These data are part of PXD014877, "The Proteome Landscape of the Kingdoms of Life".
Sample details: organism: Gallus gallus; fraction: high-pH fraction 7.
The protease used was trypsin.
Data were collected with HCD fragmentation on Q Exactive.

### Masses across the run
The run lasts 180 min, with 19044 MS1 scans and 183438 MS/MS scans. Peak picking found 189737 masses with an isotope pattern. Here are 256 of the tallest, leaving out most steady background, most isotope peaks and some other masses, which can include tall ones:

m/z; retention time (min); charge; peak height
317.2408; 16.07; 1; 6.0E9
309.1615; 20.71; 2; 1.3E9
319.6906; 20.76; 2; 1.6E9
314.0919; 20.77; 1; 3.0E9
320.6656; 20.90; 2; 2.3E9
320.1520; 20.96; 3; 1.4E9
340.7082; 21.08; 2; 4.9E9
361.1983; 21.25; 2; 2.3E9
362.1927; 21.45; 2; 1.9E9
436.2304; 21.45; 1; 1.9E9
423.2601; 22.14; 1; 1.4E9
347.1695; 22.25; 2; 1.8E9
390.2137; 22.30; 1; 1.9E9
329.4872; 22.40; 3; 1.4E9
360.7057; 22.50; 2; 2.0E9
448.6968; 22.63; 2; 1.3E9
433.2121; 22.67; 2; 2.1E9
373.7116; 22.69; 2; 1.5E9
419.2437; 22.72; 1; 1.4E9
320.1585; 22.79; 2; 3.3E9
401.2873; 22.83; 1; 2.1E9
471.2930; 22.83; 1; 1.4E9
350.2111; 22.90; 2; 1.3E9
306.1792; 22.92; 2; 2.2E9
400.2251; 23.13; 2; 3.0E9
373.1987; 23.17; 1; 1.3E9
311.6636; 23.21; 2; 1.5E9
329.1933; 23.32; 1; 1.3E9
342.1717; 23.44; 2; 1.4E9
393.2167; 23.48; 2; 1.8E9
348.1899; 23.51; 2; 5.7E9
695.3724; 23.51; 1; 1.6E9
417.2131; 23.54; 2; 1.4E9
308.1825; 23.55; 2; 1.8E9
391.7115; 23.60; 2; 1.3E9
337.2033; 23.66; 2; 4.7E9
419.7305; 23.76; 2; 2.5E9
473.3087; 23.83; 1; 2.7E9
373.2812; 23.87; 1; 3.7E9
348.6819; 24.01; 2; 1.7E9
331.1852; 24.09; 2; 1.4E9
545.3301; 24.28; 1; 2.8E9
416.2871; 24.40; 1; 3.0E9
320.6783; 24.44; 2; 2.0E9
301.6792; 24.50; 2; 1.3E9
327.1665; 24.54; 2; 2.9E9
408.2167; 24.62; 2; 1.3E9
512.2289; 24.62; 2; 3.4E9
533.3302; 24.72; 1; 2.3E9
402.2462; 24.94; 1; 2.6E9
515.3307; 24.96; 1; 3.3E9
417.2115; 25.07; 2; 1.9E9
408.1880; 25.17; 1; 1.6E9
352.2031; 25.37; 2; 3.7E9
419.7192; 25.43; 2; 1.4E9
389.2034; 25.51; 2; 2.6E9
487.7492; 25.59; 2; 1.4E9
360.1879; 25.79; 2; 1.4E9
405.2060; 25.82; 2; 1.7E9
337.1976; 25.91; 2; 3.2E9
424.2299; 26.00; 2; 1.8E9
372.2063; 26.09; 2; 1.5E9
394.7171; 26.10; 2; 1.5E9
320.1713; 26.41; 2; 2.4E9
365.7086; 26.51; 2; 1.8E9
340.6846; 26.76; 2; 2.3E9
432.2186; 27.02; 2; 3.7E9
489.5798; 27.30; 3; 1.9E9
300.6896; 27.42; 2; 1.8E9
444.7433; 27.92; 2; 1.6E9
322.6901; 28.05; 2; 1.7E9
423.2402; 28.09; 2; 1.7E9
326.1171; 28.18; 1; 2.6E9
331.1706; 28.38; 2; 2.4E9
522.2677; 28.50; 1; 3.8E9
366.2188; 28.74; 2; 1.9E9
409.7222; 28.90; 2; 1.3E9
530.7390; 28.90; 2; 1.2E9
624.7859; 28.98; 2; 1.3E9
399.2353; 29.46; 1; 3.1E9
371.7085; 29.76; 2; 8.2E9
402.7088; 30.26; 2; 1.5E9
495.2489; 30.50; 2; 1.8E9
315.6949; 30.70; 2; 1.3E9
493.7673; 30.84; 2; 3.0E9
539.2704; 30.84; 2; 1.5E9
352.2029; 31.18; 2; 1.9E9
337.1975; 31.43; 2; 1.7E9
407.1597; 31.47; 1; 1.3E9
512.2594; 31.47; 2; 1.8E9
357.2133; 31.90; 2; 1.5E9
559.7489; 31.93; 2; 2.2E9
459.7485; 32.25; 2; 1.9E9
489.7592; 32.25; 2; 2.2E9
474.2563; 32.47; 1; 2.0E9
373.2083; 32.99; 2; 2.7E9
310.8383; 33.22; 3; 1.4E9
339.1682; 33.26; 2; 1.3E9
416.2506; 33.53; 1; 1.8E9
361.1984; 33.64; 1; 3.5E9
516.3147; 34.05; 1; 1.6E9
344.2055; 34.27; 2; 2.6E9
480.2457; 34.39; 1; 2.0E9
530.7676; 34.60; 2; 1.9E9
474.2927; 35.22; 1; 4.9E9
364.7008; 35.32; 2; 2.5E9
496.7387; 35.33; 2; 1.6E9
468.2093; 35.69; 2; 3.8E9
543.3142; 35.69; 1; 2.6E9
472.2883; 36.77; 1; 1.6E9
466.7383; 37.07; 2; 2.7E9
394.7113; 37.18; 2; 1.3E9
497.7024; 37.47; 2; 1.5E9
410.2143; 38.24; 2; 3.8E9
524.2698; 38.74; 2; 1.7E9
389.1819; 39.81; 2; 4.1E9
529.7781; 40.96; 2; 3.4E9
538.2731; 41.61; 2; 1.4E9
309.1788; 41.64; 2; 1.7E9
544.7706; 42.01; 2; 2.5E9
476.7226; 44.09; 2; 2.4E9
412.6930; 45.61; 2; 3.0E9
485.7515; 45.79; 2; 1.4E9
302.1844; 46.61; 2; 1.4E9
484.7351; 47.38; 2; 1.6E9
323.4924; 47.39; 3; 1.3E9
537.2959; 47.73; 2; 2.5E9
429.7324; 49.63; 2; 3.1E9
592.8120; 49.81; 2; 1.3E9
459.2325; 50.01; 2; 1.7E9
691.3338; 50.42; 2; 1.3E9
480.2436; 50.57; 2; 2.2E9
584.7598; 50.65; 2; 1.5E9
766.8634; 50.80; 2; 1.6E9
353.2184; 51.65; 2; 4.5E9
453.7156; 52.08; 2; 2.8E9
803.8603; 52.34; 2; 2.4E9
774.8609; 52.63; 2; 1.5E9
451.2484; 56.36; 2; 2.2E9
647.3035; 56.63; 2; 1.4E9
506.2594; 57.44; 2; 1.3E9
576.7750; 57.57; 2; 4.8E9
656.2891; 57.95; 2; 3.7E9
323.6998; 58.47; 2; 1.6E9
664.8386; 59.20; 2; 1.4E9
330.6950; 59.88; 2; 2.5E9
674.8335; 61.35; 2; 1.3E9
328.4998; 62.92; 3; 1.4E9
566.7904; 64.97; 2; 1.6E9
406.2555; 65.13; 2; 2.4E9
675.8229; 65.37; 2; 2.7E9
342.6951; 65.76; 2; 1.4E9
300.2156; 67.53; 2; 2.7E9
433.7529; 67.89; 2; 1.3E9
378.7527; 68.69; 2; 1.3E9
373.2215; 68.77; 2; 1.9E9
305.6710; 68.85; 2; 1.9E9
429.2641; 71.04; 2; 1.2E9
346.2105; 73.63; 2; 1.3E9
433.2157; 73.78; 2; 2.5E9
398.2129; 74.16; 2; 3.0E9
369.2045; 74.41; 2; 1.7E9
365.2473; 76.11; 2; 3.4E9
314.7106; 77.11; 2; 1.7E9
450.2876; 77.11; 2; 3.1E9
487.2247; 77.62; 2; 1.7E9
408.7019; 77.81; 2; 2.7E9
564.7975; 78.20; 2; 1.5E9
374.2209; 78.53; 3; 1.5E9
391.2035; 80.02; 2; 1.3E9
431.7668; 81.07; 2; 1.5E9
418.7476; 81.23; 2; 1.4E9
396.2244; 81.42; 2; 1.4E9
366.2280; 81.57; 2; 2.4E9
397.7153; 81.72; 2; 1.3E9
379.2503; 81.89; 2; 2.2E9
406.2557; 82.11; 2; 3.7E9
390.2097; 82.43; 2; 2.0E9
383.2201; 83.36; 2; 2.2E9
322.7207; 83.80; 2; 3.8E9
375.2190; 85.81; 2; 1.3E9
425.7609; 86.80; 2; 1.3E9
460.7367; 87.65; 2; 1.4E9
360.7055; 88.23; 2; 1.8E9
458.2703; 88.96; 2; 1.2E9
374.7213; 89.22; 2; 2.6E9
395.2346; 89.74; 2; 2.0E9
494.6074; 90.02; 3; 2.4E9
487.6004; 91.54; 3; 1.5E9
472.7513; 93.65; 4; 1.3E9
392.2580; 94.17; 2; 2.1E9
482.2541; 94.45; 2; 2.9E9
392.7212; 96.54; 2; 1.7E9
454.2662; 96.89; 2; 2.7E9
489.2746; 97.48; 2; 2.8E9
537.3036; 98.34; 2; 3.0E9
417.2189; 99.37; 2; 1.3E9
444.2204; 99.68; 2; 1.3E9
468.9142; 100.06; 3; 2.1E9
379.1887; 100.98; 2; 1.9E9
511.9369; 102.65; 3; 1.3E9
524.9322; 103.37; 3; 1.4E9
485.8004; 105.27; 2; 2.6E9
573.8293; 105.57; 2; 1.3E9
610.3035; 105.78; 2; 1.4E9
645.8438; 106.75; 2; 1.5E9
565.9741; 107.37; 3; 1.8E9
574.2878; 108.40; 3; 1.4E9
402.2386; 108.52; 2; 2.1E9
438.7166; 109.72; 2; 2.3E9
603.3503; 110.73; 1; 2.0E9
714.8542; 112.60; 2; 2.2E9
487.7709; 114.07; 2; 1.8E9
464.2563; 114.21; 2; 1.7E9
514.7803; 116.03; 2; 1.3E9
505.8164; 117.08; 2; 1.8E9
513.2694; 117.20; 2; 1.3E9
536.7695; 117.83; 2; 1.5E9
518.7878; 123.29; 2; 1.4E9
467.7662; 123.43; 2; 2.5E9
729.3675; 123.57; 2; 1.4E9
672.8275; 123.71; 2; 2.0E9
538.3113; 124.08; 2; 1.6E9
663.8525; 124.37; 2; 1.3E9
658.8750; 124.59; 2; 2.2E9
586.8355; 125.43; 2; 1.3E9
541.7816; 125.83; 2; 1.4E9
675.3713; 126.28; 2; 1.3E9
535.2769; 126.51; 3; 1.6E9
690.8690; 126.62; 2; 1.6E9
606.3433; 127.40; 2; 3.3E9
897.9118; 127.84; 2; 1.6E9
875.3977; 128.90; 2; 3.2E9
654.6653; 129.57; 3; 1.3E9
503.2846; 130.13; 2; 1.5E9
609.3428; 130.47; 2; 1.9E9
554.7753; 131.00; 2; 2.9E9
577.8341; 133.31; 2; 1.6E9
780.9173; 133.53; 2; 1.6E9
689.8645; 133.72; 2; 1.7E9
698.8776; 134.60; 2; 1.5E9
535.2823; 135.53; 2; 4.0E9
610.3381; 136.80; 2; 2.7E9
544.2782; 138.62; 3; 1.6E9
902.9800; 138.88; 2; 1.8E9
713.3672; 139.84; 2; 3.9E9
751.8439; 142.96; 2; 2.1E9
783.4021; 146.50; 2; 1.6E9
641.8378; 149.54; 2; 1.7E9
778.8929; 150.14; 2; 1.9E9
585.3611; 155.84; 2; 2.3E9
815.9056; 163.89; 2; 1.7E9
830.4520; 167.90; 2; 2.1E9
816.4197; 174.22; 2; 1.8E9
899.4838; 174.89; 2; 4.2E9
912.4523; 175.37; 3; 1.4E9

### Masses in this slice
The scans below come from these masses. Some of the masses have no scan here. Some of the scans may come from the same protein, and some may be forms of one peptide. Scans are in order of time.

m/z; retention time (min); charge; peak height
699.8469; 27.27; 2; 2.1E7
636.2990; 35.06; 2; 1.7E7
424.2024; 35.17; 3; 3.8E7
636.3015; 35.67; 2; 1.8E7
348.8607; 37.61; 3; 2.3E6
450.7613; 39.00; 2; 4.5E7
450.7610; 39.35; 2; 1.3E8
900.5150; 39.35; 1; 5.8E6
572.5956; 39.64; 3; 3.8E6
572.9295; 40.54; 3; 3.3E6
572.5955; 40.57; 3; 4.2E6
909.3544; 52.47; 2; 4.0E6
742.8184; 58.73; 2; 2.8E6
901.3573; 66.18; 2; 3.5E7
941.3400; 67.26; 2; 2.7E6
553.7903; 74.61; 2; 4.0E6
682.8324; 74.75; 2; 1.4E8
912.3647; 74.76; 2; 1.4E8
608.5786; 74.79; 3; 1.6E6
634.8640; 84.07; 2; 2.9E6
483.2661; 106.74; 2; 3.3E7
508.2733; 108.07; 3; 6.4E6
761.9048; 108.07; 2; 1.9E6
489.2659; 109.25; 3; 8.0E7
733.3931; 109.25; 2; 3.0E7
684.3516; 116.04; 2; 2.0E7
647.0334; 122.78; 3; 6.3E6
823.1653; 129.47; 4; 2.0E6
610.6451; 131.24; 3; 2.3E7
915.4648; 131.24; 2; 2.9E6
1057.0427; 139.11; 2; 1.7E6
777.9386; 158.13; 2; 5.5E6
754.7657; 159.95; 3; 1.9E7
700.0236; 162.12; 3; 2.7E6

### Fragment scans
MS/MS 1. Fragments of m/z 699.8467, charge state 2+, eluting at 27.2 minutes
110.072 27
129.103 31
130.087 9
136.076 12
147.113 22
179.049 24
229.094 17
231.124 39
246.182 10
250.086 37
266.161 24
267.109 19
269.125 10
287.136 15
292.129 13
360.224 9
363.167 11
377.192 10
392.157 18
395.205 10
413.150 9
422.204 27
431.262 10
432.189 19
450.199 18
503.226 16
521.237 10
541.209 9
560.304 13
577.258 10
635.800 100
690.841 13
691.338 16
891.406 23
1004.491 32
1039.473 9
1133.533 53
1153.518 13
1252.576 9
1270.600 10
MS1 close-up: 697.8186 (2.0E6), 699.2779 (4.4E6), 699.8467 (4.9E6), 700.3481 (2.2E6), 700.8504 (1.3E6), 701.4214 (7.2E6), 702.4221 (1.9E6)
Possible identities:
* KHELSEDEANVK | almost certain, 99%
Protein: Eukaryotic translation initiation factor 5B (EIF5B, A0A8V0YTY9)
Fragment matches:
147.113 → y1
246.182 → y2
360.224 → y3
431.262 → y4
560.304 → y5
891.406 → y8
1004.491 → y9
1133.533 → y10
1270.600 → y11
635.800 → y11²⁺
266.161 → b2
395.205 → b3
1039.473 → b9
1153.518 → b10
577.258 → b10²⁺
1252.576 → b11
129.103 → y1-H2O
130.087 → y1-NH3
377.192 → b3-H2O
690.841 → p-H2O²⁺
691.338 → p-NH3²⁺
267.109 → int(HE)
110.072 → H immonium

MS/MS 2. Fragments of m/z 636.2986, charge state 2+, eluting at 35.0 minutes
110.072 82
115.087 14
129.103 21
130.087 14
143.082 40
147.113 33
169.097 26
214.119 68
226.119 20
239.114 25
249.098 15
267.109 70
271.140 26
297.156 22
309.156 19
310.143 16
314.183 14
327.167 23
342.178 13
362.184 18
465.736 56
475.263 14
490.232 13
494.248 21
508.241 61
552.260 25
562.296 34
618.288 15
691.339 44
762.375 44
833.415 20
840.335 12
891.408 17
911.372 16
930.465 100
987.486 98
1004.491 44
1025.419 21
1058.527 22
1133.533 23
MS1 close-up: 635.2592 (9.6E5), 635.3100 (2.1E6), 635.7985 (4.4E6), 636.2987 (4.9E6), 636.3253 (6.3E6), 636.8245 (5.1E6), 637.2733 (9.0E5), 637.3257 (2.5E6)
Possible identities:
* HELSEDEANVK via the M+1 peak | almost certain, 99%
Protein: Eukaryotic translation initiation factor 5B (EIF5B, A0A8V0YTY9)
Fragment matches:
147.113 → y1
891.408 → y8
1004.491 → y9
1133.533 → y10
267.109 → b2
840.335 → b7
911.372 → b8
1025.419 → b9
129.103 → y1-H2O
130.087 → y1-NH3
249.098 → b2-H2O
362.184 → b3-H2O
239.114 → a2
110.072 → H immonium

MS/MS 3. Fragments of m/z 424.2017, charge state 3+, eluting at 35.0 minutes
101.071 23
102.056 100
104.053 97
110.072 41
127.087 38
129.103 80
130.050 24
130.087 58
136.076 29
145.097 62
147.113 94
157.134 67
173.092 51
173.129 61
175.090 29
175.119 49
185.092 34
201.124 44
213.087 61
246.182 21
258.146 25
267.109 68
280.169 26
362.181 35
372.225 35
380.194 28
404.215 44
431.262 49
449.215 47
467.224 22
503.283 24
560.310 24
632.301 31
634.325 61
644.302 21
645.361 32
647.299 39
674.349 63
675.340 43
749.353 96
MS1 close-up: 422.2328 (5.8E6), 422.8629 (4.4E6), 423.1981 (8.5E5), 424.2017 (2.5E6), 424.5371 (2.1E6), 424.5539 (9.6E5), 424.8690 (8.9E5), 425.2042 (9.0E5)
Relative to scan 1, this peptide measures about 128.10 Da lighter. Recurring here: that scan's y1, y2, y4 and y5. Shifted by that mass: scan 1's b3 to 267.109 (b2 here).
Possible identities:
* HELSEDEANVK | almost certain, 99%
Protein: Eukaryotic translation initiation factor 5B (EIF5B, A0A8V0YTY9)
Fragment matches:
147.113 → y1
246.182 → y2
431.262 → y4
560.310 → y5
267.109 → b2
380.194 → b3
467.224 → b4
129.103 → y1-H2O
130.087 → y1-NH3
362.181 → b3-H2O
449.215 → b4-H2O
102.056 → E immonium
110.072 → H immonium

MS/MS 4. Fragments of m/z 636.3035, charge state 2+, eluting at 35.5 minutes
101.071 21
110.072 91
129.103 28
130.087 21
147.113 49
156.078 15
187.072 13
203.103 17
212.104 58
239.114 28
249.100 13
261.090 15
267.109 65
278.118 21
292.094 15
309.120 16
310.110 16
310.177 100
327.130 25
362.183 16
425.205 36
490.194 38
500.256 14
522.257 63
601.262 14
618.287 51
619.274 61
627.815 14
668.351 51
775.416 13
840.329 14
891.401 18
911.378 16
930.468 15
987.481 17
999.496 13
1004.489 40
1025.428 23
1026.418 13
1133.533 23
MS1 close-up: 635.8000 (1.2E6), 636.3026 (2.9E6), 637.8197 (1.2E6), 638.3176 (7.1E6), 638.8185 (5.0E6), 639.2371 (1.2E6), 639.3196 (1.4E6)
Possible identities:
* HELSEDEANVK via the M+1 peak | almost certain, 99%
Protein: Eukaryotic translation initiation factor 5B (EIF5B, A0A8V0YTY9)
Fragment matches:
147.113 → y1
891.401 → y8
1004.489 → y9
1133.533 → y10
267.109 → b2
840.329 → b7
911.378 → b8
1025.428 → b9
129.103 → y1-H2O
130.087 → y1-NH3
987.481 → y9-NH3
249.100 → b2-H2O
362.183 → b3-H2O
239.114 → a2
110.072 → H immonium

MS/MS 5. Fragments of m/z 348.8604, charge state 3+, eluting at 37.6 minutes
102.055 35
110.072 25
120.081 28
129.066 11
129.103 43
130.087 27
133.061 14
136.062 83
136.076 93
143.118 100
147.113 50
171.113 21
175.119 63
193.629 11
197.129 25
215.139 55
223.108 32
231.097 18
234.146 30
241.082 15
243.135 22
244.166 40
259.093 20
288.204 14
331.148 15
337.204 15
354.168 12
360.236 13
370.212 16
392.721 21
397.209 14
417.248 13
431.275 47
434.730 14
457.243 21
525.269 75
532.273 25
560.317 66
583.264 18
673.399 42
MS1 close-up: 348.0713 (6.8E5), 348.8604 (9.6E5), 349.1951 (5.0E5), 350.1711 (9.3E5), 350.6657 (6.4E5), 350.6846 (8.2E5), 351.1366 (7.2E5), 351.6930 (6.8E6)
Possible identities:
* LEELEAK[Carbamidomethyl]R | highly likely, 85%
Protein: Eukaryotic translation initiation factor 5B (EIF5B, A0A8V0YTY9) (or a close relative)
Fragment matches:
175.119 → y1
360.236 → y2
431.275 → y3
560.317 → y4
673.399 → y5
337.204 → y5²⁺
243.135 → b2
392.721 → y6-H2O²⁺
457.243 → y7-H2O²⁺
354.168 → b3-H2O
215.139 → a2
102.055 → E immonium

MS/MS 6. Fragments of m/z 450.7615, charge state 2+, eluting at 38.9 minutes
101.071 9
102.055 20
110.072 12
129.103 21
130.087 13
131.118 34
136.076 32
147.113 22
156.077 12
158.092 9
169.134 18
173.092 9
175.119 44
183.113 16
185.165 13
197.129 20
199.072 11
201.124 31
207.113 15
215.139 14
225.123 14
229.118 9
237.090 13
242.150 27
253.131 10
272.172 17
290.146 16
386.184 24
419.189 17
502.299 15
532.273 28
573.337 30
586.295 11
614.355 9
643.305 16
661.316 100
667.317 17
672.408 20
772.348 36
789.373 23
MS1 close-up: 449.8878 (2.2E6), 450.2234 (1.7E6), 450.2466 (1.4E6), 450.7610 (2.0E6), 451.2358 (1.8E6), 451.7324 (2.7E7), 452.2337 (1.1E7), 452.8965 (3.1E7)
Possible identities:
* EVVAAQGVK | highly likely, 85%
Protein: Eukaryotic translation initiation factor 5B (EIF5B, A0A8V0YTY9)
Fragment matches:
147.113 → y1
502.299 → y5
573.337 → y6
672.408 → y7
229.118 → b2
129.103 → y1-H2O
130.087 → y1-NH3
102.055 → a1
201.124 → a2
101.071 → Q immonium

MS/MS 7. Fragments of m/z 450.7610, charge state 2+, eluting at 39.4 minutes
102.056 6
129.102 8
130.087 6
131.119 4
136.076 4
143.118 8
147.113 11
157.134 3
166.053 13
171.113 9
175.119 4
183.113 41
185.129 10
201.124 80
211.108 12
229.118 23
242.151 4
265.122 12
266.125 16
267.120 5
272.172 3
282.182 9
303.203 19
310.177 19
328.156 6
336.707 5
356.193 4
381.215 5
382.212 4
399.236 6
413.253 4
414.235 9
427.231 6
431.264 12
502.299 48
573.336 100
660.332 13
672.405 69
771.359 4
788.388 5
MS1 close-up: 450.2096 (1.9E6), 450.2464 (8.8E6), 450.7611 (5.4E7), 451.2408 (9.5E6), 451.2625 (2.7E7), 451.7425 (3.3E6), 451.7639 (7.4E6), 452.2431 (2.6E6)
Same precursor as scan 6. Recurring here: scan 6's b2, y1, y5, y6 and y7.
Possible identities:
* EVVAAQGVK | almost certain, 98%
Protein: Eukaryotic translation initiation factor 5B (EIF5B, A0A8V0YTY9)
Fragment matches:
147.113 → y1
303.203 → y3
431.264 → y4
502.299 → y5
573.336 → y6
672.405 → y7
336.707 → y7²⁺
229.118 → b2
129.102 → y1-H2O
130.087 → y1-NH3
413.253 → y4-H2O
414.235 → y4-NH3
211.108 → b2-H2O
310.177 → b3-H2O
381.215 → b4-H2O
102.056 → a1
201.124 → a2
143.118 → int(VA-CO)
171.113 → int(VA)
242.151 → int(VAA)
356.193 → int(AQGV)

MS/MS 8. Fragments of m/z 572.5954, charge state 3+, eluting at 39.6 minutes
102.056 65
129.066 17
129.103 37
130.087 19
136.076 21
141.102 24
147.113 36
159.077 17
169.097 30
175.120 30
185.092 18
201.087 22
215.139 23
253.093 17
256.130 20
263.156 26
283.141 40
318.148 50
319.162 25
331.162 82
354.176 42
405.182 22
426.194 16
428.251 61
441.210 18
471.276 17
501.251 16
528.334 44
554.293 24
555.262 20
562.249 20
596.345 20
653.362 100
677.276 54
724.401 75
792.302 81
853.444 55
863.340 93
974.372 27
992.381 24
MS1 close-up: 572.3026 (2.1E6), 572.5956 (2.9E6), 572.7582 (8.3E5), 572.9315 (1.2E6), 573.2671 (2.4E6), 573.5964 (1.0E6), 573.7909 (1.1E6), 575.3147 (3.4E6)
Possible identities:
* KGEIPAGAEADDNEGDK | almost certain, 99%
Protein: Eukaryotic translation initiation factor 5B (EIF5B, A0A8V0YTY9)
Fragment matches:
147.113 → y1
319.162 → y3
562.249 → y5
677.276 → y6
792.302 → y7
863.340 → y8
992.381 → y9
428.251 → b4
263.156 → b5²⁺
596.345 → b6
653.362 → b7
724.401 → b8
853.444 → b9
129.103 → y1-H2O
130.087 → y1-NH3
974.372 → y9-H2O
169.097 → b2-NH3
129.066 → int(AG)
201.087 → int(AE)
102.056 → E immonium

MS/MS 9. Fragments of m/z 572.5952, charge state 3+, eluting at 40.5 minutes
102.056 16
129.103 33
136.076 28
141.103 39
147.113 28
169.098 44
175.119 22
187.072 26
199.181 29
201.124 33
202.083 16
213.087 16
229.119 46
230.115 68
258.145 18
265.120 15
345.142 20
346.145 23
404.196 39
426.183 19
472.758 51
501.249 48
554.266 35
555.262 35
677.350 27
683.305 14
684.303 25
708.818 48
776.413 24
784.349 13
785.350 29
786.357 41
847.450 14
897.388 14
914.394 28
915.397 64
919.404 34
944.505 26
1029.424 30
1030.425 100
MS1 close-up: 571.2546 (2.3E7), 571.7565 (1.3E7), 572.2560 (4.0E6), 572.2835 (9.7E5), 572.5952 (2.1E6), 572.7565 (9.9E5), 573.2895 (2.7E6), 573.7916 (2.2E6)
Possible identities:
* GEIPAGAEADDNEGDKK | about even, 60%
Protein: Eukaryotic translation initiation factor 5B (EIF5B, A0A8V0YTY9), if the peptide is right
Fragment matches:
147.113 → y1
708.818 → y14²⁺
187.072 → b2
785.350 → b16²⁺
129.103 → y1-H2O
102.056 → E immonium
Apparently also in the isolation window: SNPAVSTDVQK (2+, m/z 573.29): b2 202.083, y6 677.350, y7 776.413, y8 847.450, y9 944.505

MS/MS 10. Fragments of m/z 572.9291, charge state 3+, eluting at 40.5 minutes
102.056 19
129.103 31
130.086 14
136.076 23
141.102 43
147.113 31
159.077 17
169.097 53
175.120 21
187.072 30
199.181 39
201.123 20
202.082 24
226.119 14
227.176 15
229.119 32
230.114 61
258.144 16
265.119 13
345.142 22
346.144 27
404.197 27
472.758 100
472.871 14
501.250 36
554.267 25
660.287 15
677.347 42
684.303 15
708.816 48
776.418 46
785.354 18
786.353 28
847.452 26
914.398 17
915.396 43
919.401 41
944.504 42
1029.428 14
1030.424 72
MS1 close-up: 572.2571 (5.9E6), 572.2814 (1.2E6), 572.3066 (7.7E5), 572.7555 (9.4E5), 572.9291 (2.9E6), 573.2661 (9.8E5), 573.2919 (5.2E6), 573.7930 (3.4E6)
Possible identities:
* GEIPAGAEADDNEGDKK via the M+1 peak | highly likely, 90%
Protein: Eukaryotic translation initiation factor 5B (EIF5B, A0A8V0YTY9)
Fragment matches:
147.113 → y1
660.287 → y13²⁺
708.816 → y14²⁺
187.072 → b2
129.103 → y1-H2O
130.086 → y1-NH3
159.077 → a2
102.056 → E immonium

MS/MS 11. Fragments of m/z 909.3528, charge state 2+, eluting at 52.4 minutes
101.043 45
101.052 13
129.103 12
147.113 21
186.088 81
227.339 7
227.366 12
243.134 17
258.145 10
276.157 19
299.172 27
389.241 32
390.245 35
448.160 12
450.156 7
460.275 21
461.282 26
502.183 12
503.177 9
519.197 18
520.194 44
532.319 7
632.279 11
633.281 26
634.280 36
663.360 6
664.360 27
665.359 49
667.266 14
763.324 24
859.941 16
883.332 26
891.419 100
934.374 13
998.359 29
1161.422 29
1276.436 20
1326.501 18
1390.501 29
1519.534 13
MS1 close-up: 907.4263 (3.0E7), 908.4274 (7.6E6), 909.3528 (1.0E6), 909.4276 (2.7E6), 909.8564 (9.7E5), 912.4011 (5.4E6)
Possible identities:
* ANLENDYDSEEM[Oxidation]EDK | highly likely, 95%
Protein: Eukaryotic translation initiation factor 5B (EIF5B, A0A8V0YTY9)
Fragment matches:
147.113 → y1
667.266 → y5
883.332 → y7
998.359 → y8
1161.422 → y9
1276.436 → y10
1390.501 → y11
1519.534 → y12
186.088 → b2
299.172 → b3
129.103 → y1-H2O
1326.501 → y11-CH4SO

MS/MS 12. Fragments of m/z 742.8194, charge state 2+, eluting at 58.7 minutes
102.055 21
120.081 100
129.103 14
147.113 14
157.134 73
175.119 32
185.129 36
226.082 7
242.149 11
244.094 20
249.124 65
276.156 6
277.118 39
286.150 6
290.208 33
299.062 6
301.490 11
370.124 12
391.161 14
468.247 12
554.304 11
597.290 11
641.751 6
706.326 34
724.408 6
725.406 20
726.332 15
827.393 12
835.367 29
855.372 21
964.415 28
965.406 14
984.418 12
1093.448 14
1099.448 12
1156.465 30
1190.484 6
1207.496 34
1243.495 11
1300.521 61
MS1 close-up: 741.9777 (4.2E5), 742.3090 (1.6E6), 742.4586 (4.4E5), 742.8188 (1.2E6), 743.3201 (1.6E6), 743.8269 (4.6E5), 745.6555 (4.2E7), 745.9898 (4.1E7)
Possible identities:
* ALGSGDEEEESSFK | almost certain, 99%
Protein: Eukaryotic translation initiation factor 5B (EIF5B, A0A8V0YTY9)
Fragment matches:
147.113 → y1
468.247 → y4
597.290 → y5
726.332 → y6
855.372 → y7
984.418 → y8
1099.448 → y9
1156.465 → y10
1243.495 → y11
1300.521 → y12
185.129 → b2
242.149 → b3
129.103 → y1-H2O
641.751 → y12-H2O²⁺
157.134 → a2
102.055 → E immonium
120.081 → F immonium

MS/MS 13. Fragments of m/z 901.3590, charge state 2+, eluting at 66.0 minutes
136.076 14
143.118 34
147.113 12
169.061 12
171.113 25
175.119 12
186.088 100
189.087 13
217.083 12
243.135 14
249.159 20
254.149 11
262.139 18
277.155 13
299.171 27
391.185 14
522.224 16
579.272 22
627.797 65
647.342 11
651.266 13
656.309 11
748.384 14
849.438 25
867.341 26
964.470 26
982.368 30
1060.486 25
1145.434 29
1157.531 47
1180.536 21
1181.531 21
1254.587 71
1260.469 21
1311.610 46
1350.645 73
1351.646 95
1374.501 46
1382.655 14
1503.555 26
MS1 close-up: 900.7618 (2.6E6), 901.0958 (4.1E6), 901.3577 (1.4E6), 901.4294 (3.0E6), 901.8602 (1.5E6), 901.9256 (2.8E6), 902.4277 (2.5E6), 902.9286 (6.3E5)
Relative to scan 11, this peptide measures about 15.99 Da lighter. The peaks in common include that scan's b2, b3 and y1. Moved by the same mass: scan 11's y5 to 651.266, y7 to 867.341, y8 to 982.368, y9 to 1145.434, y10 to 1260.469.
Possible identities:
* ANLENDYDSEEMEDK | almost certain, 99%
Protein: Eukaryotic translation initiation factor 5B (EIF5B, A0A8V0YTY9)
Fragment matches:
147.113 → y1
262.139 → y2
391.185 → y3
522.224 → y4
651.266 → y5
867.341 → y7
982.368 → y8
1145.434 → y9
1260.469 → y10
1374.501 → y11
1503.555 → y12
186.088 → b2
299.171 → b3
169.061 → b2-NH3
136.076 → Y immonium

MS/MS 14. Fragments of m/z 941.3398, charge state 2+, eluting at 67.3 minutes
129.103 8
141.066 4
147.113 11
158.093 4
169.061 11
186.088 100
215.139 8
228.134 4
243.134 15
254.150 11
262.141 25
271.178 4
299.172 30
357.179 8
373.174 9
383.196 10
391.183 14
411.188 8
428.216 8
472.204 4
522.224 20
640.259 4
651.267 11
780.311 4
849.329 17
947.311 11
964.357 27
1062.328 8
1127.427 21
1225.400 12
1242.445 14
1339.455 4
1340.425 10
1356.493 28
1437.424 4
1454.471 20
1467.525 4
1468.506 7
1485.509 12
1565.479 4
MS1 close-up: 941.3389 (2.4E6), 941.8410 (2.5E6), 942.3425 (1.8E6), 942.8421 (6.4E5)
Relative to scan 13, the neutral mass is about 79.96 Da heavier. Recurring here: that scan's b2, b3, y1, y2, y3, y4 and y5. Moved by the same mass: scan 13's y7 to 947.311, y8 to 1062.328, y9 to 1225.400, y10 to 1340.425, y11 to 1454.471.
Possible identities:
* ANLENDYDS[Phospho]EEMEDK | almost certain, 99%
Protein: Eukaryotic translation initiation factor 5B (EIF5B, A0A8V0YTY9)
Fragment matches:
147.113 → y1
262.141 → y2
391.183 → y3
522.224 → y4
651.267 → y5
780.311 → y6
947.311 → y7
1062.328 → y8
1225.400 → y9
1340.425 → y10
1454.471 → y11
186.088 → b2
299.172 → b3
428.216 → b4
129.103 → y1-H2O
373.174 → y3-H2O
849.329 → y7-H3PO4
964.357 → y8-H3PO4
1127.427 → y9-H3PO4
1242.445 → y10-H3PO4
1356.493 → y11-H3PO4
169.061 → b2-NH3
411.188 → b4-NH3
640.259 → b6-NH3
158.093 → a2
271.178 → a3
215.139 → int(LE-CO)
228.134 → int(NL)
243.134 → int(LE)
357.179 → int(NLE)
472.204 → int(LEND)

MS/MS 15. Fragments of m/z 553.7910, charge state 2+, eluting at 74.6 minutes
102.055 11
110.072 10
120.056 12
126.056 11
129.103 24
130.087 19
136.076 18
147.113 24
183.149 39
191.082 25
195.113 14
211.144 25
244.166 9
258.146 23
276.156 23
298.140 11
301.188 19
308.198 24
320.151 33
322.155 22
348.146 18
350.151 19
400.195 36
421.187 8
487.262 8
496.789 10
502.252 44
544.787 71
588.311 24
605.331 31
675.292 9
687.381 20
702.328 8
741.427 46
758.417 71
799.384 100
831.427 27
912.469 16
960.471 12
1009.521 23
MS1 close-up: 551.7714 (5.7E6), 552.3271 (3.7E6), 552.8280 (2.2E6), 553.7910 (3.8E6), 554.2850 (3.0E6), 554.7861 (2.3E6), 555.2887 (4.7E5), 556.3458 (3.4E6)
Possible identities:
* PPLPAEPEEK | almost certain, 99%
Protein: Eukaryotic translation initiation factor 5B (EIF5B, A0A8V0YTY9)
Fragment matches:
147.113 → y1
276.156 → y2
502.252 → y4
702.328 → y6
799.384 → y7
400.195 → y7²⁺
912.469 → y8
1009.521 → y9
195.113 → b2
308.198 → b3
605.331 → b6
831.427 → b8
960.471 → b9
129.103 → y1-H2O
130.087 → y1-NH3
258.146 → y2-H2O
544.787 → p-H2O²⁺
183.149 → int(PL-CO)
211.144 → int(PL)
298.140 → int(PAE)
102.055 → E immonium

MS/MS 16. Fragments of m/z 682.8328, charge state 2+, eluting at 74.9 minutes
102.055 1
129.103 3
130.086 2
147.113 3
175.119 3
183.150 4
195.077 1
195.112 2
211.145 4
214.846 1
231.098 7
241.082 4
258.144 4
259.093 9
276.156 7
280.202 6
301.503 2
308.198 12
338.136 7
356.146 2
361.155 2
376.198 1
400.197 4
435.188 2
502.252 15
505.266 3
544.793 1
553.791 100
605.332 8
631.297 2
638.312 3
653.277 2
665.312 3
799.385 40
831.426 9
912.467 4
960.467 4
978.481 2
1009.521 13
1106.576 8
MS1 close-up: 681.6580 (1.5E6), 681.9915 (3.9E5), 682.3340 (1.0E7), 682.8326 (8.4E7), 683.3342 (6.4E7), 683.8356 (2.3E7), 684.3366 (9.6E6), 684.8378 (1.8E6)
Against scan 15, the neutral mass is about 258.08 Da heavier. Shared peaks include that scan's y1, y2, y4, y7, y7²⁺, y8 and y9.
Possible identities:
* EEPPLPAEPEEK | almost certain, 99%
Protein: Eukaryotic translation initiation factor 5B (EIF5B, A0A8V0YTY9)
Fragment matches:
147.113 → y1
276.156 → y2
502.252 → y4
631.297 → y5
799.385 → y7
400.197 → y7²⁺
912.467 → y8
1009.521 → y9
505.266 → y9²⁺
1106.576 → y10
553.791 → y10²⁺
259.093 → b2
356.146 → b3
960.467 → b9
129.103 → y1-H2O
130.086 → y1-NH3
258.144 → y2-H2O
241.082 → b2-H2O
338.136 → b3-H2O
435.188 → b4-H2O
102.055 → a1
231.098 → a2
183.150 → int(PL-CO)
195.112 → int(PP)
211.145 → int(PL)
308.198 → int(PPL)
605.332 → int(PPLPAE)
653.277 → int(PAEPEE)

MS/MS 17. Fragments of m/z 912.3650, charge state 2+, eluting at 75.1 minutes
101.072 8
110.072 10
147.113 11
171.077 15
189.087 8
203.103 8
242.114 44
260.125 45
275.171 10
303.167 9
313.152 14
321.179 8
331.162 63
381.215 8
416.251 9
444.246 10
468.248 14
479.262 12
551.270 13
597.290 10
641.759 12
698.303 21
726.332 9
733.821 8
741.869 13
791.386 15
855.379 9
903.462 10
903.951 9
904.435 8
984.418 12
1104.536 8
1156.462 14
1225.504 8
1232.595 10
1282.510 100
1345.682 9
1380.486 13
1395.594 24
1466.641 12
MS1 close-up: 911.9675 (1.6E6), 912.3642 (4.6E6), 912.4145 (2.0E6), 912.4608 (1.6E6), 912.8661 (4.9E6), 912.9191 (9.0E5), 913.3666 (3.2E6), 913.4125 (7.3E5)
Relative to scan 12, the neutral mass is about 339.09 Da heavier. Recurring here: that scan's y1, y4, y5, y6, y7, y8 and y10.
Possible identities:
* STAALGS[Phospho]GDEEEESSFK | almost certain, 99%
Protein: Eukaryotic translation initiation factor 5B (EIF5B, A0A8V0YTY9)
Fragment matches:
147.113 → y1
381.215 → y3
468.248 → y4
597.290 → y5
726.332 → y6
855.379 → y7
984.418 → y8
1156.462 → y10
1380.486 → y12
189.087 → b2
260.125 → b3
331.162 → b4
444.246 → b5
1282.510 → y12-H3PO4
641.759 → y12-H3PO4²⁺
1395.594 → y13-H3PO4
698.303 → y13-H3PO4²⁺
1466.641 → y14-H3PO4
733.821 → y14-H3PO4²⁺
171.077 → b2-H2O
242.114 → b3-H2O
313.152 → b4-H2O
303.167 → a4
416.251 → a5

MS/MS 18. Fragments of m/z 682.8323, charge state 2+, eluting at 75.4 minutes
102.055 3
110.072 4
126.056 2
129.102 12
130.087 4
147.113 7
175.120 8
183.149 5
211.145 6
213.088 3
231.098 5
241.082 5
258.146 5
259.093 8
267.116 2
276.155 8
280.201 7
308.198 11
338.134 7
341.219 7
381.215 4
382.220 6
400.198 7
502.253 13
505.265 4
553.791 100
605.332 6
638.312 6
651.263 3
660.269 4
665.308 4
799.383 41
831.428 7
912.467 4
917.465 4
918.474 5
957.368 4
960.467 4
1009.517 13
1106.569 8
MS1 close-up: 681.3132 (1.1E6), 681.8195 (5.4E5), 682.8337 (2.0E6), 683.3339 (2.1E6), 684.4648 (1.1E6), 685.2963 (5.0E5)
Same precursor as scan 16. Shared peaks include scan 16's y4, y7, y7²⁺, y8, y9, y9²⁺, y10 and y10²⁺.
Possible identities:
* EEPPLPAEPEEK | almost certain, 99%
Protein: Eukaryotic translation initiation factor 5B (EIF5B, A0A8V0YTY9)
Fragment matches:
147.113 → y1
276.155 → y2
502.253 → y4
799.383 → y7
400.198 → y7²⁺
912.467 → y8
1009.517 → y9
505.265 → y9²⁺
1106.569 → y10
553.791 → y10²⁺
259.093 → b2
960.467 → b9
129.102 → y1-H2O
130.087 → y1-NH3
258.146 → y2-H2O
241.082 → b2-H2O
338.134 → b3-H2O
102.055 → a1
231.098 → a2
183.149 → int(PL-CO)
211.145 → int(PL)
308.198 → int(PPL)
605.332 → int(PPLPAE)

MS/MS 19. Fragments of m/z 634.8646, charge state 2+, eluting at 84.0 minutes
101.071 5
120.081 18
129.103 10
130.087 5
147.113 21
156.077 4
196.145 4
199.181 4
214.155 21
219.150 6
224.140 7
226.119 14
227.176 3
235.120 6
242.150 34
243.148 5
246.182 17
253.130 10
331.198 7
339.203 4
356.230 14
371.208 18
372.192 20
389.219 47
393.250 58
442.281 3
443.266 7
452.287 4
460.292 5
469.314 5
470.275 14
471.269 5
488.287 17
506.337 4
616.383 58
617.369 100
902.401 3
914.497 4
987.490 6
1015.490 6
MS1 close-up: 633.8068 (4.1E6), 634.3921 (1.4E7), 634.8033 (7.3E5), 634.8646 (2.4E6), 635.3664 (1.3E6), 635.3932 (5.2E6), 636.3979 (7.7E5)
Possible identities:
* LLQAQGVEVPSK | highly likely, 90%
Protein: Eukaryotic translation initiation factor 5B (EIF5B, A0A8V0YTY9)
Fragment matches:
147.113 → y1
331.198 → y3
914.497 → y9
227.176 → b2
129.103 → y1-H2O
130.087 → y1-NH3
199.181 → a2
101.071 → Q immonium

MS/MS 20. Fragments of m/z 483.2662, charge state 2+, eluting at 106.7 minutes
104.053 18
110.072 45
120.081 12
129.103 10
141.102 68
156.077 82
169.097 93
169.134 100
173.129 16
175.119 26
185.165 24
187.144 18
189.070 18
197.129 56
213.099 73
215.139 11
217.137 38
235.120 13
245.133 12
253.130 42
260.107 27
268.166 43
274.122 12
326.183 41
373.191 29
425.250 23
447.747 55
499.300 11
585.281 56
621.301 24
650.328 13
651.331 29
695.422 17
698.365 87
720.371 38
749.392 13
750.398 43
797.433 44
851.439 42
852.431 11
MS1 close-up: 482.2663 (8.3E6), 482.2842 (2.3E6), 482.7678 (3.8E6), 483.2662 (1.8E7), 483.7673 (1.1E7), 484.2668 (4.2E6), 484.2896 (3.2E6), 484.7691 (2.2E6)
Possible identities:
* APVIC[Carbamidomethyl]VLGH | almost certain, 99%
Protein: Eukaryotic translation initiation factor 5B (EIF5B, A0A8V0YTY9)
Fragment matches:
156.077 → y1
213.099 → y2
326.183 → y3
425.250 → y4
585.281 → y5
698.365 → y6
797.433 → y7
447.747 → y8²⁺
169.097 → b2
268.166 → b3
141.102 → a2
169.134 → int(PV-CO)
197.129 → int(PV)
260.107 → int(C[Carbamidomethyl]V)
274.122 → int(IC[Carbamidomethyl])
373.191 → int(VIC[Carbamidomethyl])
110.072 → H immonium

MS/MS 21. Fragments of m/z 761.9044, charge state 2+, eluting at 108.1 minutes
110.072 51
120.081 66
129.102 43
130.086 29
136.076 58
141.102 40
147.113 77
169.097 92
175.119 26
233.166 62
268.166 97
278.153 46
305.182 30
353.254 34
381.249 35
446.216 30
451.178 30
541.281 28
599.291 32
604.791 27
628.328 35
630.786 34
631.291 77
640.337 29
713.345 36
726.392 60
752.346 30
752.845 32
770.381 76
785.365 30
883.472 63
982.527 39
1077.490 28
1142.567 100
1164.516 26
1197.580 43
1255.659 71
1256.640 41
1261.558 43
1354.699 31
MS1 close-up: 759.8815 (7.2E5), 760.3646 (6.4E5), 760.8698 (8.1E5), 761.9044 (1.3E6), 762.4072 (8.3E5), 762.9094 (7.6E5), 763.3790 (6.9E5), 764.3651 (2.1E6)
Against scan 20, the neutral mass is about 557.28 Da heavier. Shared peaks include that scan's b2 and b3. Shifted by that mass: that scan's y1 to 713.345 (y6 here), y2 to 770.381 (y7 here), y3 to 883.472 (y8 here), y4 to 982.527 (y9 here), y5 to 1142.567 (y10 here).
Possible identities:
* APVIC[Carbamidomethyl]VLGH[Carbamidomethyl]VDTGK | more likely than not, 65%
* APVIC[Carbamidomethyl]VLGHVD[Carbamidomethyl]TGK | less likely, 5%
Protein: Eukaryotic translation initiation factor 5B (EIF5B, A0A8V0YTY9), if the peptide is right
Fragment matches, taking the likeliest candidate:
147.113 → y1
305.182 → y3
713.345 → y6
770.381 → y7
883.472 → y8
982.527 → y9
1142.567 → y10
1255.659 → y11
628.328 → y11²⁺
1354.699 → y12
726.392 → y13²⁺
169.097 → b2
268.166 → b3
381.249 → b4
541.281 → b5
640.337 → b6
129.102 → y1-H2O
130.086 → y1-NH3
141.102 → a2
353.254 → a4
110.072 → H immonium

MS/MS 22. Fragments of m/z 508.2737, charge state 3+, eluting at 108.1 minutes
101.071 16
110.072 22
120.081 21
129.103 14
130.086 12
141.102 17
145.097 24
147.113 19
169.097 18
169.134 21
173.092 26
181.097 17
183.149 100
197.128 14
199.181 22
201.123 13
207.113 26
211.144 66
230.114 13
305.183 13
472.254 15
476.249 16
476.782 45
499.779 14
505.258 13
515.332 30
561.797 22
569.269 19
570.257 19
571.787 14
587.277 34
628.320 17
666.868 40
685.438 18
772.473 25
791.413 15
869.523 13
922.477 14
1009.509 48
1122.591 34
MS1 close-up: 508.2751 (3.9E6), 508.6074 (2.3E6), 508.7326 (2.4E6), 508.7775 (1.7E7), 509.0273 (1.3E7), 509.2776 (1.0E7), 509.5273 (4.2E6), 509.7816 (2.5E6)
Possible identities:
* APVIC[Carbamidomethyl]VLGH[Carbamidomethyl]VDTGK | less likely, 35%
Protein: Eukaryotic translation initiation factor 5B (EIF5B, A0A8V0YTY9), if the peptide is right
Fragment matches:
147.113 → y1
305.183 → y3
571.787 → y10²⁺
169.097 → b2
129.103 → y1-H2O
130.086 → y1-NH3
141.102 → a2
110.072 → H immonium

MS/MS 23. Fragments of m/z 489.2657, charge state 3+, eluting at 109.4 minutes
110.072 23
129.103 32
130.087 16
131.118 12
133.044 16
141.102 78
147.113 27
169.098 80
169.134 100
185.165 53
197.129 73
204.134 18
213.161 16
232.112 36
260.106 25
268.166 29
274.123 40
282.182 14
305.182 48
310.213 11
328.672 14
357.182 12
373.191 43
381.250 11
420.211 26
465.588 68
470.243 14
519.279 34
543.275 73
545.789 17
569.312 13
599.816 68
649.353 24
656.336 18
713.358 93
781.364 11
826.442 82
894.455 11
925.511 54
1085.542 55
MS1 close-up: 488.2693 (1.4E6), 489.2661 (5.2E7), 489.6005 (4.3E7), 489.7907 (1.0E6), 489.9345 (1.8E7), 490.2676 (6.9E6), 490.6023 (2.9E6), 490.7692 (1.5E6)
Compared with scan 20, this peptide measures about 500.26 Da heavier. Recurring here: scan 20's b2 and b3. Moved by the same mass: that scan's y1 to 656.336 (y6 here), y2 to 713.358 (y7 here), y3 to 826.442 (y8 here), y4 to 925.511 (y9 here), y5 to 1085.542 (y10 here).
Possible identities:
* APVIC[Carbamidomethyl]VLGHVDTGK | almost certain, 99%
Protein: Eukaryotic translation initiation factor 5B (EIF5B, A0A8V0YTY9)
Fragment matches:
147.113 → y1
204.134 → y2
305.182 → y3
420.211 → y4
519.279 → y5
656.336 → y6
328.672 → y6²⁺
713.358 → y7
357.182 → y7²⁺
826.442 → y8
925.511 → y9
1085.542 → y10
543.275 → y10²⁺
599.816 → y11²⁺
649.353 → y12²⁺
465.588 → y13³⁺
169.098 → b2
268.166 → b3
381.250 → b4
129.103 → y1-H2O
130.087 → y1-NH3
141.102 → a2
169.134 → int(PV-CO)
185.165 → int(VI-CO)
197.129 → int(PV)
213.161 → int(VI)
232.112 → int(C[Carbamidomethyl]V-CO)
260.106 → int(C[Carbamidomethyl]V)
274.123 → int(IC[Carbamidomethyl])
310.213 → int(PVI)
373.191 → int(VIC[Carbamidomethyl])
470.243 → int(PVIC[Carbamidomethyl])
569.312 → int(PVIC[Carbamidomethyl]V)
110.072 → H immonium
133.044 → C(cam) immonium

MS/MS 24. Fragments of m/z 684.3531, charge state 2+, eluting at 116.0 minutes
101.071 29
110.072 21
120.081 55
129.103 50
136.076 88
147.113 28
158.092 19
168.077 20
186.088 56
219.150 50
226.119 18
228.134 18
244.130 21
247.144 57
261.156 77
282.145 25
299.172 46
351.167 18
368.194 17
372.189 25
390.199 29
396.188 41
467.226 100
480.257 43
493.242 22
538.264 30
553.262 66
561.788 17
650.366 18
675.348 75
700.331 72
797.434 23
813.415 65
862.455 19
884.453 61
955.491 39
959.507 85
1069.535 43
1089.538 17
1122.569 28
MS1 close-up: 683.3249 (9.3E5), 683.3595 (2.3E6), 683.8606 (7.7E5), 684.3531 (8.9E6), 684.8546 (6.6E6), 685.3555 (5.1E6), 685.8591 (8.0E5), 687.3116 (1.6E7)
Possible identities:
* QGLNAALFYENK | almost certain, 99%
Protein: Eukaryotic translation initiation factor 5B (EIF5B, A0A8V0YTY9)
Fragment matches:
147.113 → y1
261.156 → y2
390.199 → y3
553.262 → y4
700.331 → y5
813.415 → y6
884.453 → y7
955.491 → y8
1069.535 → y9
186.088 → b2
299.172 → b3
129.103 → y1-H2O
244.130 → y2-NH3
372.189 → y3-H2O
168.077 → b2-H2O
282.145 → b3-NH3
396.188 → b4-NH3
467.226 → b5-NH3
538.264 → b6-NH3
650.366 → b7-H2O
797.434 → b8-H2O
1089.538 → b10-H2O
101.071 → a1
158.092 → a2
675.348 → p-H2O²⁺
228.134 → int(LN)
120.081 → F immonium
136.076 → Y immonium

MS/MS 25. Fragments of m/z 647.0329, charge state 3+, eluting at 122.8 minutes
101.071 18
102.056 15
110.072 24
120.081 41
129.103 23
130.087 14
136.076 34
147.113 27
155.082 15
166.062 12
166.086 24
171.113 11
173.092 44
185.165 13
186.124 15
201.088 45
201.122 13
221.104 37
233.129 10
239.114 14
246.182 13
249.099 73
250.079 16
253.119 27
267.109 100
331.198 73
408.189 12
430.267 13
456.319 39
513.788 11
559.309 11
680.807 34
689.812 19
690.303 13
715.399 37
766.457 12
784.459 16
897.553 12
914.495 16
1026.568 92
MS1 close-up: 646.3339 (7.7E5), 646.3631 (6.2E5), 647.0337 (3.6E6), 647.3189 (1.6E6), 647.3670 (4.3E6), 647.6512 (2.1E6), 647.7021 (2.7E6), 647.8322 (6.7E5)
Relative to scan 19, the neutral mass is about 670.36 Da heavier. The peaks in common include that scan's y1, y3 and y9.
Possible identities:
* AEATLK[Carbamidomethyl]LLQAQGVEVPSK | more likely than not, 70%
Protein: Eukaryotic translation initiation factor 5B (EIF5B, A0A8V0YTY9), if the peptide is right
Fragment matches:
147.113 → y1
331.198 → y3
430.267 → y4
559.309 → y5
715.399 → y7
914.495 → y9
201.088 → b2
784.459 → b7
129.103 → y1-H2O
130.087 → y1-NH3
173.092 → a2
101.071 → Q immonium
102.056 → E immonium

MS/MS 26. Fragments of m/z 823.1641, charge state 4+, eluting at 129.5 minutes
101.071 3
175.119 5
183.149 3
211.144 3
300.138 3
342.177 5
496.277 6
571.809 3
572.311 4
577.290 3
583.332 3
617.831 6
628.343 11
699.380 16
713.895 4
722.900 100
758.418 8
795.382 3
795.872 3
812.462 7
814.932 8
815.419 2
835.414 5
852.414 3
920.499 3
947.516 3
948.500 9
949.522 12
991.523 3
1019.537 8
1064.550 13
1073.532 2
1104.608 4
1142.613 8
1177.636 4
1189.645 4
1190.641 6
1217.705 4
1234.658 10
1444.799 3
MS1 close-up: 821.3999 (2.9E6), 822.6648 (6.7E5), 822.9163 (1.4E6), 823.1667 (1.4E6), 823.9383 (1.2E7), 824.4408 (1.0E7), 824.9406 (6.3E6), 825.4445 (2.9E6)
Possible identities: not identified

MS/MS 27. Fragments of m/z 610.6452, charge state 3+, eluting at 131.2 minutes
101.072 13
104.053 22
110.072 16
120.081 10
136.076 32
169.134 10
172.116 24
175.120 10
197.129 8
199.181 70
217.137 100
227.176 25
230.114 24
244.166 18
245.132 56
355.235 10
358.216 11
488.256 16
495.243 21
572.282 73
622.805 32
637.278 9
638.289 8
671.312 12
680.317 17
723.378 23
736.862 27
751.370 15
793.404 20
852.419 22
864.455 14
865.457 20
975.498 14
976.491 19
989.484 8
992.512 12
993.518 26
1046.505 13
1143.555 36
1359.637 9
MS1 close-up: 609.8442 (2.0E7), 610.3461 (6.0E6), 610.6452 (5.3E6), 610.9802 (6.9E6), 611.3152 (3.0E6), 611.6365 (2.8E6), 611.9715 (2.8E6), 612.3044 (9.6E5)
Possible identities:
* MLIIDTPGHESFSNLR | almost certain, 99%
Protein: Eukaryotic translation initiation factor 5B (EIF5B, A0A8V0YTY9)
Fragment matches:
175.120 → y1
723.378 → y6
852.419 → y7
989.484 → y8
495.243 → y8²⁺
1046.505 → y9
1143.555 → y10
572.282 → y10²⁺
622.805 → y11²⁺
1359.637 → y12
680.317 → y12²⁺
736.862 → y13²⁺
793.404 → y14²⁺
245.132 → b2
358.216 → b3
671.312 → y12-H2O²⁺
217.137 → a2
199.181 → int(LI-CO)
227.176 → int(LI)
104.053 → M immonium
110.072 → H immonium
120.081 → F immonium

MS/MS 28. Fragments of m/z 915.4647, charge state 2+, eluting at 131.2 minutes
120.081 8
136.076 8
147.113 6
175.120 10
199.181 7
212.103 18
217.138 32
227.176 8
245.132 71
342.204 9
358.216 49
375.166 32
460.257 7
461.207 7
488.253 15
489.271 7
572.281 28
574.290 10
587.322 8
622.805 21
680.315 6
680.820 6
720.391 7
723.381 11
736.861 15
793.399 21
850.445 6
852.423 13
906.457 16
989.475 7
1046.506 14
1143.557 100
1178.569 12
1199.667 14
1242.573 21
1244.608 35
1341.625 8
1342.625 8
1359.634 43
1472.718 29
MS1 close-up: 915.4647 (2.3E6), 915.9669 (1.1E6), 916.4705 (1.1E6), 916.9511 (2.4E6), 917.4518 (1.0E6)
The same neutral mass as scan 27, in a different charge state and at about the same time. Shared peaks include scan 27's y9, y10, y10²⁺, y11²⁺, y12, y12²⁺, y13²⁺ and y14²⁺.
Possible identities:
* MLIIDTPGHESFSNLR | almost certain, 99%
Protein: Eukaryotic translation initiation factor 5B (EIF5B, A0A8V0YTY9)
Fragment matches:
175.120 → y1
723.381 → y6
852.423 → y7
989.475 → y8
1046.506 → y9
1143.557 → y10
572.281 → y10²⁺
1244.608 → y11
622.805 → y11²⁺
1359.634 → y12
680.315 → y12²⁺
1472.718 → y13
736.861 → y13²⁺
793.399 → y14²⁺
245.132 → b2
358.216 → b3
217.138 → a2
906.457 → p-H2O²⁺
199.181 → int(LI-CO)
227.176 → int(LI)
342.204 → int(IID)
120.081 → F immonium
680.820 → y12²⁺ iso1

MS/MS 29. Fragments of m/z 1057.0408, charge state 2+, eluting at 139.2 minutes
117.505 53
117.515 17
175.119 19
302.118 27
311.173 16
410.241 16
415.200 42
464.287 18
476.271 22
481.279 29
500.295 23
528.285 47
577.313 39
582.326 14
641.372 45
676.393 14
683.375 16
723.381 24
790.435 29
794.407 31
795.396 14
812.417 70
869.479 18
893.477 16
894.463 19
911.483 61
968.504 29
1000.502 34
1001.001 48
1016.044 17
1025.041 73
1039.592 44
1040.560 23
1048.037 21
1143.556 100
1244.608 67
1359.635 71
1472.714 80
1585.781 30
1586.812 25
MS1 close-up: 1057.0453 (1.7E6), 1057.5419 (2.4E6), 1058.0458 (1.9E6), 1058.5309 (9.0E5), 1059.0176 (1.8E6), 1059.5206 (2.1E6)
Relative to scan 28, the neutral mass is about 283.15 Da heavier. The peaks in common include scan 28's y1, y6, y10, y11, y12 and y13. Shifted by that mass: scan 28's b2 to 528.285 (b5 here), b3 to 641.372 (b6 here).
Possible identities:
* IPGM[Oxidation]LIIDTPGHESFSNLR | almost certain, 99%
Protein: Eukaryotic translation initiation factor 5B (EIF5B, A0A8V0YTY9)
Fragment matches:
175.119 → y1
723.381 → y6
1143.556 → y10
1244.608 → y11
1359.635 → y12
1472.714 → y13
1585.781 → y14
1000.502 → y18²⁺
415.200 → b4
528.285 → b5
641.372 → b6
869.479 → b8
968.504 → y18-CH4SO²⁺
464.287 → b5-CH4SO
500.295 → a5
1025.041 → p-CH4SO²⁺
1048.037 → p-H2O²⁺
302.118 → int(PGM[Oxidation])
1001.001 → y18²⁺ iso1

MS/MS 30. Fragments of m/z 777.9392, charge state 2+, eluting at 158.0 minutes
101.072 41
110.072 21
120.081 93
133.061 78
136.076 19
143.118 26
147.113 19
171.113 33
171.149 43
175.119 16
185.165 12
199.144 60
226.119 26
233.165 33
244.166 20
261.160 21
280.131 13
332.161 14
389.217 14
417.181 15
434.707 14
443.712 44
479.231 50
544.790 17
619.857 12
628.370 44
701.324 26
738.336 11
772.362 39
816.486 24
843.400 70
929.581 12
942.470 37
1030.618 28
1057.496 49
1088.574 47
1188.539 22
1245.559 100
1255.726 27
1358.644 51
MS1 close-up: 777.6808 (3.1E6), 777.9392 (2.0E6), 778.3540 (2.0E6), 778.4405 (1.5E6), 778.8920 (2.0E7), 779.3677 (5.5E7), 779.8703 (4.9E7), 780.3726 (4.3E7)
Possible identities:
* GLEPQTIESINLLK | less likely, 35%
* GLEPQTIESINILK | less likely, 35%
* GLEPQTLESINLLK | less likely, 15%
Protein: Eukaryotic translation initiation factor 5B (EIF5B, A0A8V0YTY9)
Fragment matches, taking the likeliest candidate:
147.113 → y1
816.486 → y7
929.581 → y8
1030.618 → y9
1255.726 → y11
628.370 → y11²⁺
171.113 → b2
619.857 → y11-NH3²⁺
143.118 → a2
101.072 → Q immonium

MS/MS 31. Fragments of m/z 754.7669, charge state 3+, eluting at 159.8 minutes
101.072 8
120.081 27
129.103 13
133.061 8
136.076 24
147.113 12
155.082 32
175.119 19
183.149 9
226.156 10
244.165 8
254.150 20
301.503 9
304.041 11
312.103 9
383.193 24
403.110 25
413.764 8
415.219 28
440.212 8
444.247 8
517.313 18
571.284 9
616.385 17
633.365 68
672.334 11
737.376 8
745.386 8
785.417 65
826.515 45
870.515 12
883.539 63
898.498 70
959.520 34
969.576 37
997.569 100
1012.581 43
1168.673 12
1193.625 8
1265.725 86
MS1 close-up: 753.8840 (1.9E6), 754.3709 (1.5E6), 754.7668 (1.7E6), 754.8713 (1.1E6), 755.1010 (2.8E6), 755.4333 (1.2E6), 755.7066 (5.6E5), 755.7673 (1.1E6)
Possible identities:
* LREGDTIIVPGVEGPIVTQIR | almost certain, 99%
Protein: Eukaryotic translation initiation factor 5B (EIF5B, A0A8V0YTY9)
Fragment matches:
175.119 → y1
517.313 → y4
616.385 → y5
826.515 → y7
413.764 → y7²⁺
883.539 → y8
1012.581 → y9
1168.673 → y11
1265.725 → y12
633.365 → y12²⁺
571.284 → b5
672.334 → b6
785.417 → b7
898.498 → b8
997.569 → b9
969.576 → a9
155.082 → int(PG)
254.150 → int(VPG)
383.193 → int(PGVE)
440.212 → int(PGVEG)
101.072 → Q immonium

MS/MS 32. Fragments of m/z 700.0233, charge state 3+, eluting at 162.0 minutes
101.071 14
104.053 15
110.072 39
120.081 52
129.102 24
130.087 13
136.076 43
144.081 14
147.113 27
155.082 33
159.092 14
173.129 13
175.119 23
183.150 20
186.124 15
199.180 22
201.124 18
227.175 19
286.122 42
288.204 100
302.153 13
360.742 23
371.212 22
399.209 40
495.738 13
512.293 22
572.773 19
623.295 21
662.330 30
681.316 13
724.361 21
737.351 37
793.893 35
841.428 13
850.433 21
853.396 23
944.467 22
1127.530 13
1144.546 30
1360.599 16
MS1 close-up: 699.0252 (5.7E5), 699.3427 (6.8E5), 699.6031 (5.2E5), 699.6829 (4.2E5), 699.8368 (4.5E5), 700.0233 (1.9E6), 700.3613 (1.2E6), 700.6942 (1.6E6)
Possible identities:
* IPGMLIIDTPGHESFSN[Deamidated]LR | almost certain, 98%
Protein: Eukaryotic translation initiation factor 5B (EIF5B, A0A8V0YTY9)
Fragment matches:
175.119 → y1
288.204 → y2
724.361 → y6
853.396 → y7
495.738 → y8²⁺
1144.546 → y10
572.773 → y10²⁺
623.295 → y11²⁺
1360.599 → y12
737.351 → y13²⁺
793.893 → y14²⁺
850.433 → y15²⁺
944.467 → y17²⁺
662.330 → y18³⁺
399.209 → b4
512.293 → b5
1127.530 → y10-NH3
841.428 → y15-H2O²⁺
183.150 → a2
371.212 → a4
155.082 → int(PG)
199.180 → int(LI-CO)
227.175 → int(LI)
286.122 → int(PGM)
302.153 → int(GML)
104.053 → M immonium
110.072 → H immonium
120.081 → F immonium

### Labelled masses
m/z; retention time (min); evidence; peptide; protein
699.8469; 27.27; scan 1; KHELSEDEANVK; EIF5B
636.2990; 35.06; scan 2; HELSEDEANVK via the M+1 peak; EIF5B
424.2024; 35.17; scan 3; HELSEDEANVK; EIF5B
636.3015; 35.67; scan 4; HELSEDEANVK via the M+1 peak; EIF5B
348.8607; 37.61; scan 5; LEELEAK[Carbamidomethyl]R; EIF5B (or a close relative)
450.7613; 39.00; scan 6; EVVAAQGVK; EIF5B
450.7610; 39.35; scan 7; EVVAAQGVK; EIF5B
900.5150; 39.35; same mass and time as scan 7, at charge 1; EVVAAQGVK; EIF5B
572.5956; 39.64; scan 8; KGEIPAGAEADDNEGDK; EIF5B
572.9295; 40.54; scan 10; GEIPAGAEADDNEGDKK via the M+1 peak; EIF5B
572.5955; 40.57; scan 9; GEIPAGAEADDNEGDKK (uncertain); EIF5B, if the peptide is right
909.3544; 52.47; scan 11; ANLENDYDSEEM[Oxidation]EDK; EIF5B
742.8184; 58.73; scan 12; ALGSGDEEEESSFK; EIF5B
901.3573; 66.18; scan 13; ANLENDYDSEEMEDK; EIF5B
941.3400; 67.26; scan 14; ANLENDYDS[Phospho]EEMEDK; EIF5B
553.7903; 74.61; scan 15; PPLPAEPEEK; EIF5B
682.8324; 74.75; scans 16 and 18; EEPPLPAEPEEK; EIF5B
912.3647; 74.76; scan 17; STAALGS[Phospho]GDEEEESSFK; EIF5B
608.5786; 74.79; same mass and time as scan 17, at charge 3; STAALGS[Phospho]GDEEEESSFK; EIF5B
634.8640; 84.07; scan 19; LLQAQGVEVPSK; EIF5B
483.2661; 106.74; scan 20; APVIC[Carbamidomethyl]VLGH; EIF5B
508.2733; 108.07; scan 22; APVIC[Carbamidomethyl]VLGH[Carbamidomethyl]VDTGK (only a guess); EIF5B, if the peptide is right
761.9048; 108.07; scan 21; APVIC[Carbamidomethyl]VLGH[Carbamidomethyl]VDTGK (uncertain); EIF5B, if the peptide is right
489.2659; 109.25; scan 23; APVIC[Carbamidomethyl]VLGHVDTGK; EIF5B
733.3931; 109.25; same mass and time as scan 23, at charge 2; APVIC[Carbamidomethyl]VLGHVDTGK; EIF5B
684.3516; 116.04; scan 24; QGLNAALFYENK; EIF5B
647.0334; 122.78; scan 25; AEATLK[Carbamidomethyl]LLQAQGVEVPSK (uncertain); EIF5B, if the peptide is right
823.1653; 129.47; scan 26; unknown; -
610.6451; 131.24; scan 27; MLIIDTPGHESFSNLR; EIF5B
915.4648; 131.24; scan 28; MLIIDTPGHESFSNLR; EIF5B
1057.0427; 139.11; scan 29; IPGM[Oxidation]LIIDTPGHESFSNLR; EIF5B
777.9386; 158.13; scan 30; GLEPQTIESINLLK (I or L uncertain); EIF5B
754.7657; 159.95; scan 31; LREGDTIIVPGVEGPIVTQIR; EIF5B
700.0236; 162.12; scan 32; IPGMLIIDTPGHESFSN[Deamidated]LR; EIF5B

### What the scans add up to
- Scans 1, 2, 3, 4, 5, 6, 7, 8, 10, 11, 12, 13, 14, 15, 16, 17, 18, 19, 20, 23, 24, 27, 28, 29, 30, 31 and 32: 19 peptides of Eukaryotic translation initiation factor 5B (EIF5B, A0A8V0YTY9). These scans cover residues 122-136, 176-187, 223-239, 307-324, 379-386, 435-446, 494-505, 648-661, 712-730, 749-762, 818-829, 899-919 and 941-949 of its 1237 residues. 1 of the peptides could also come from a close relative. Scans 9, 21, 22 and 25 may belong here too.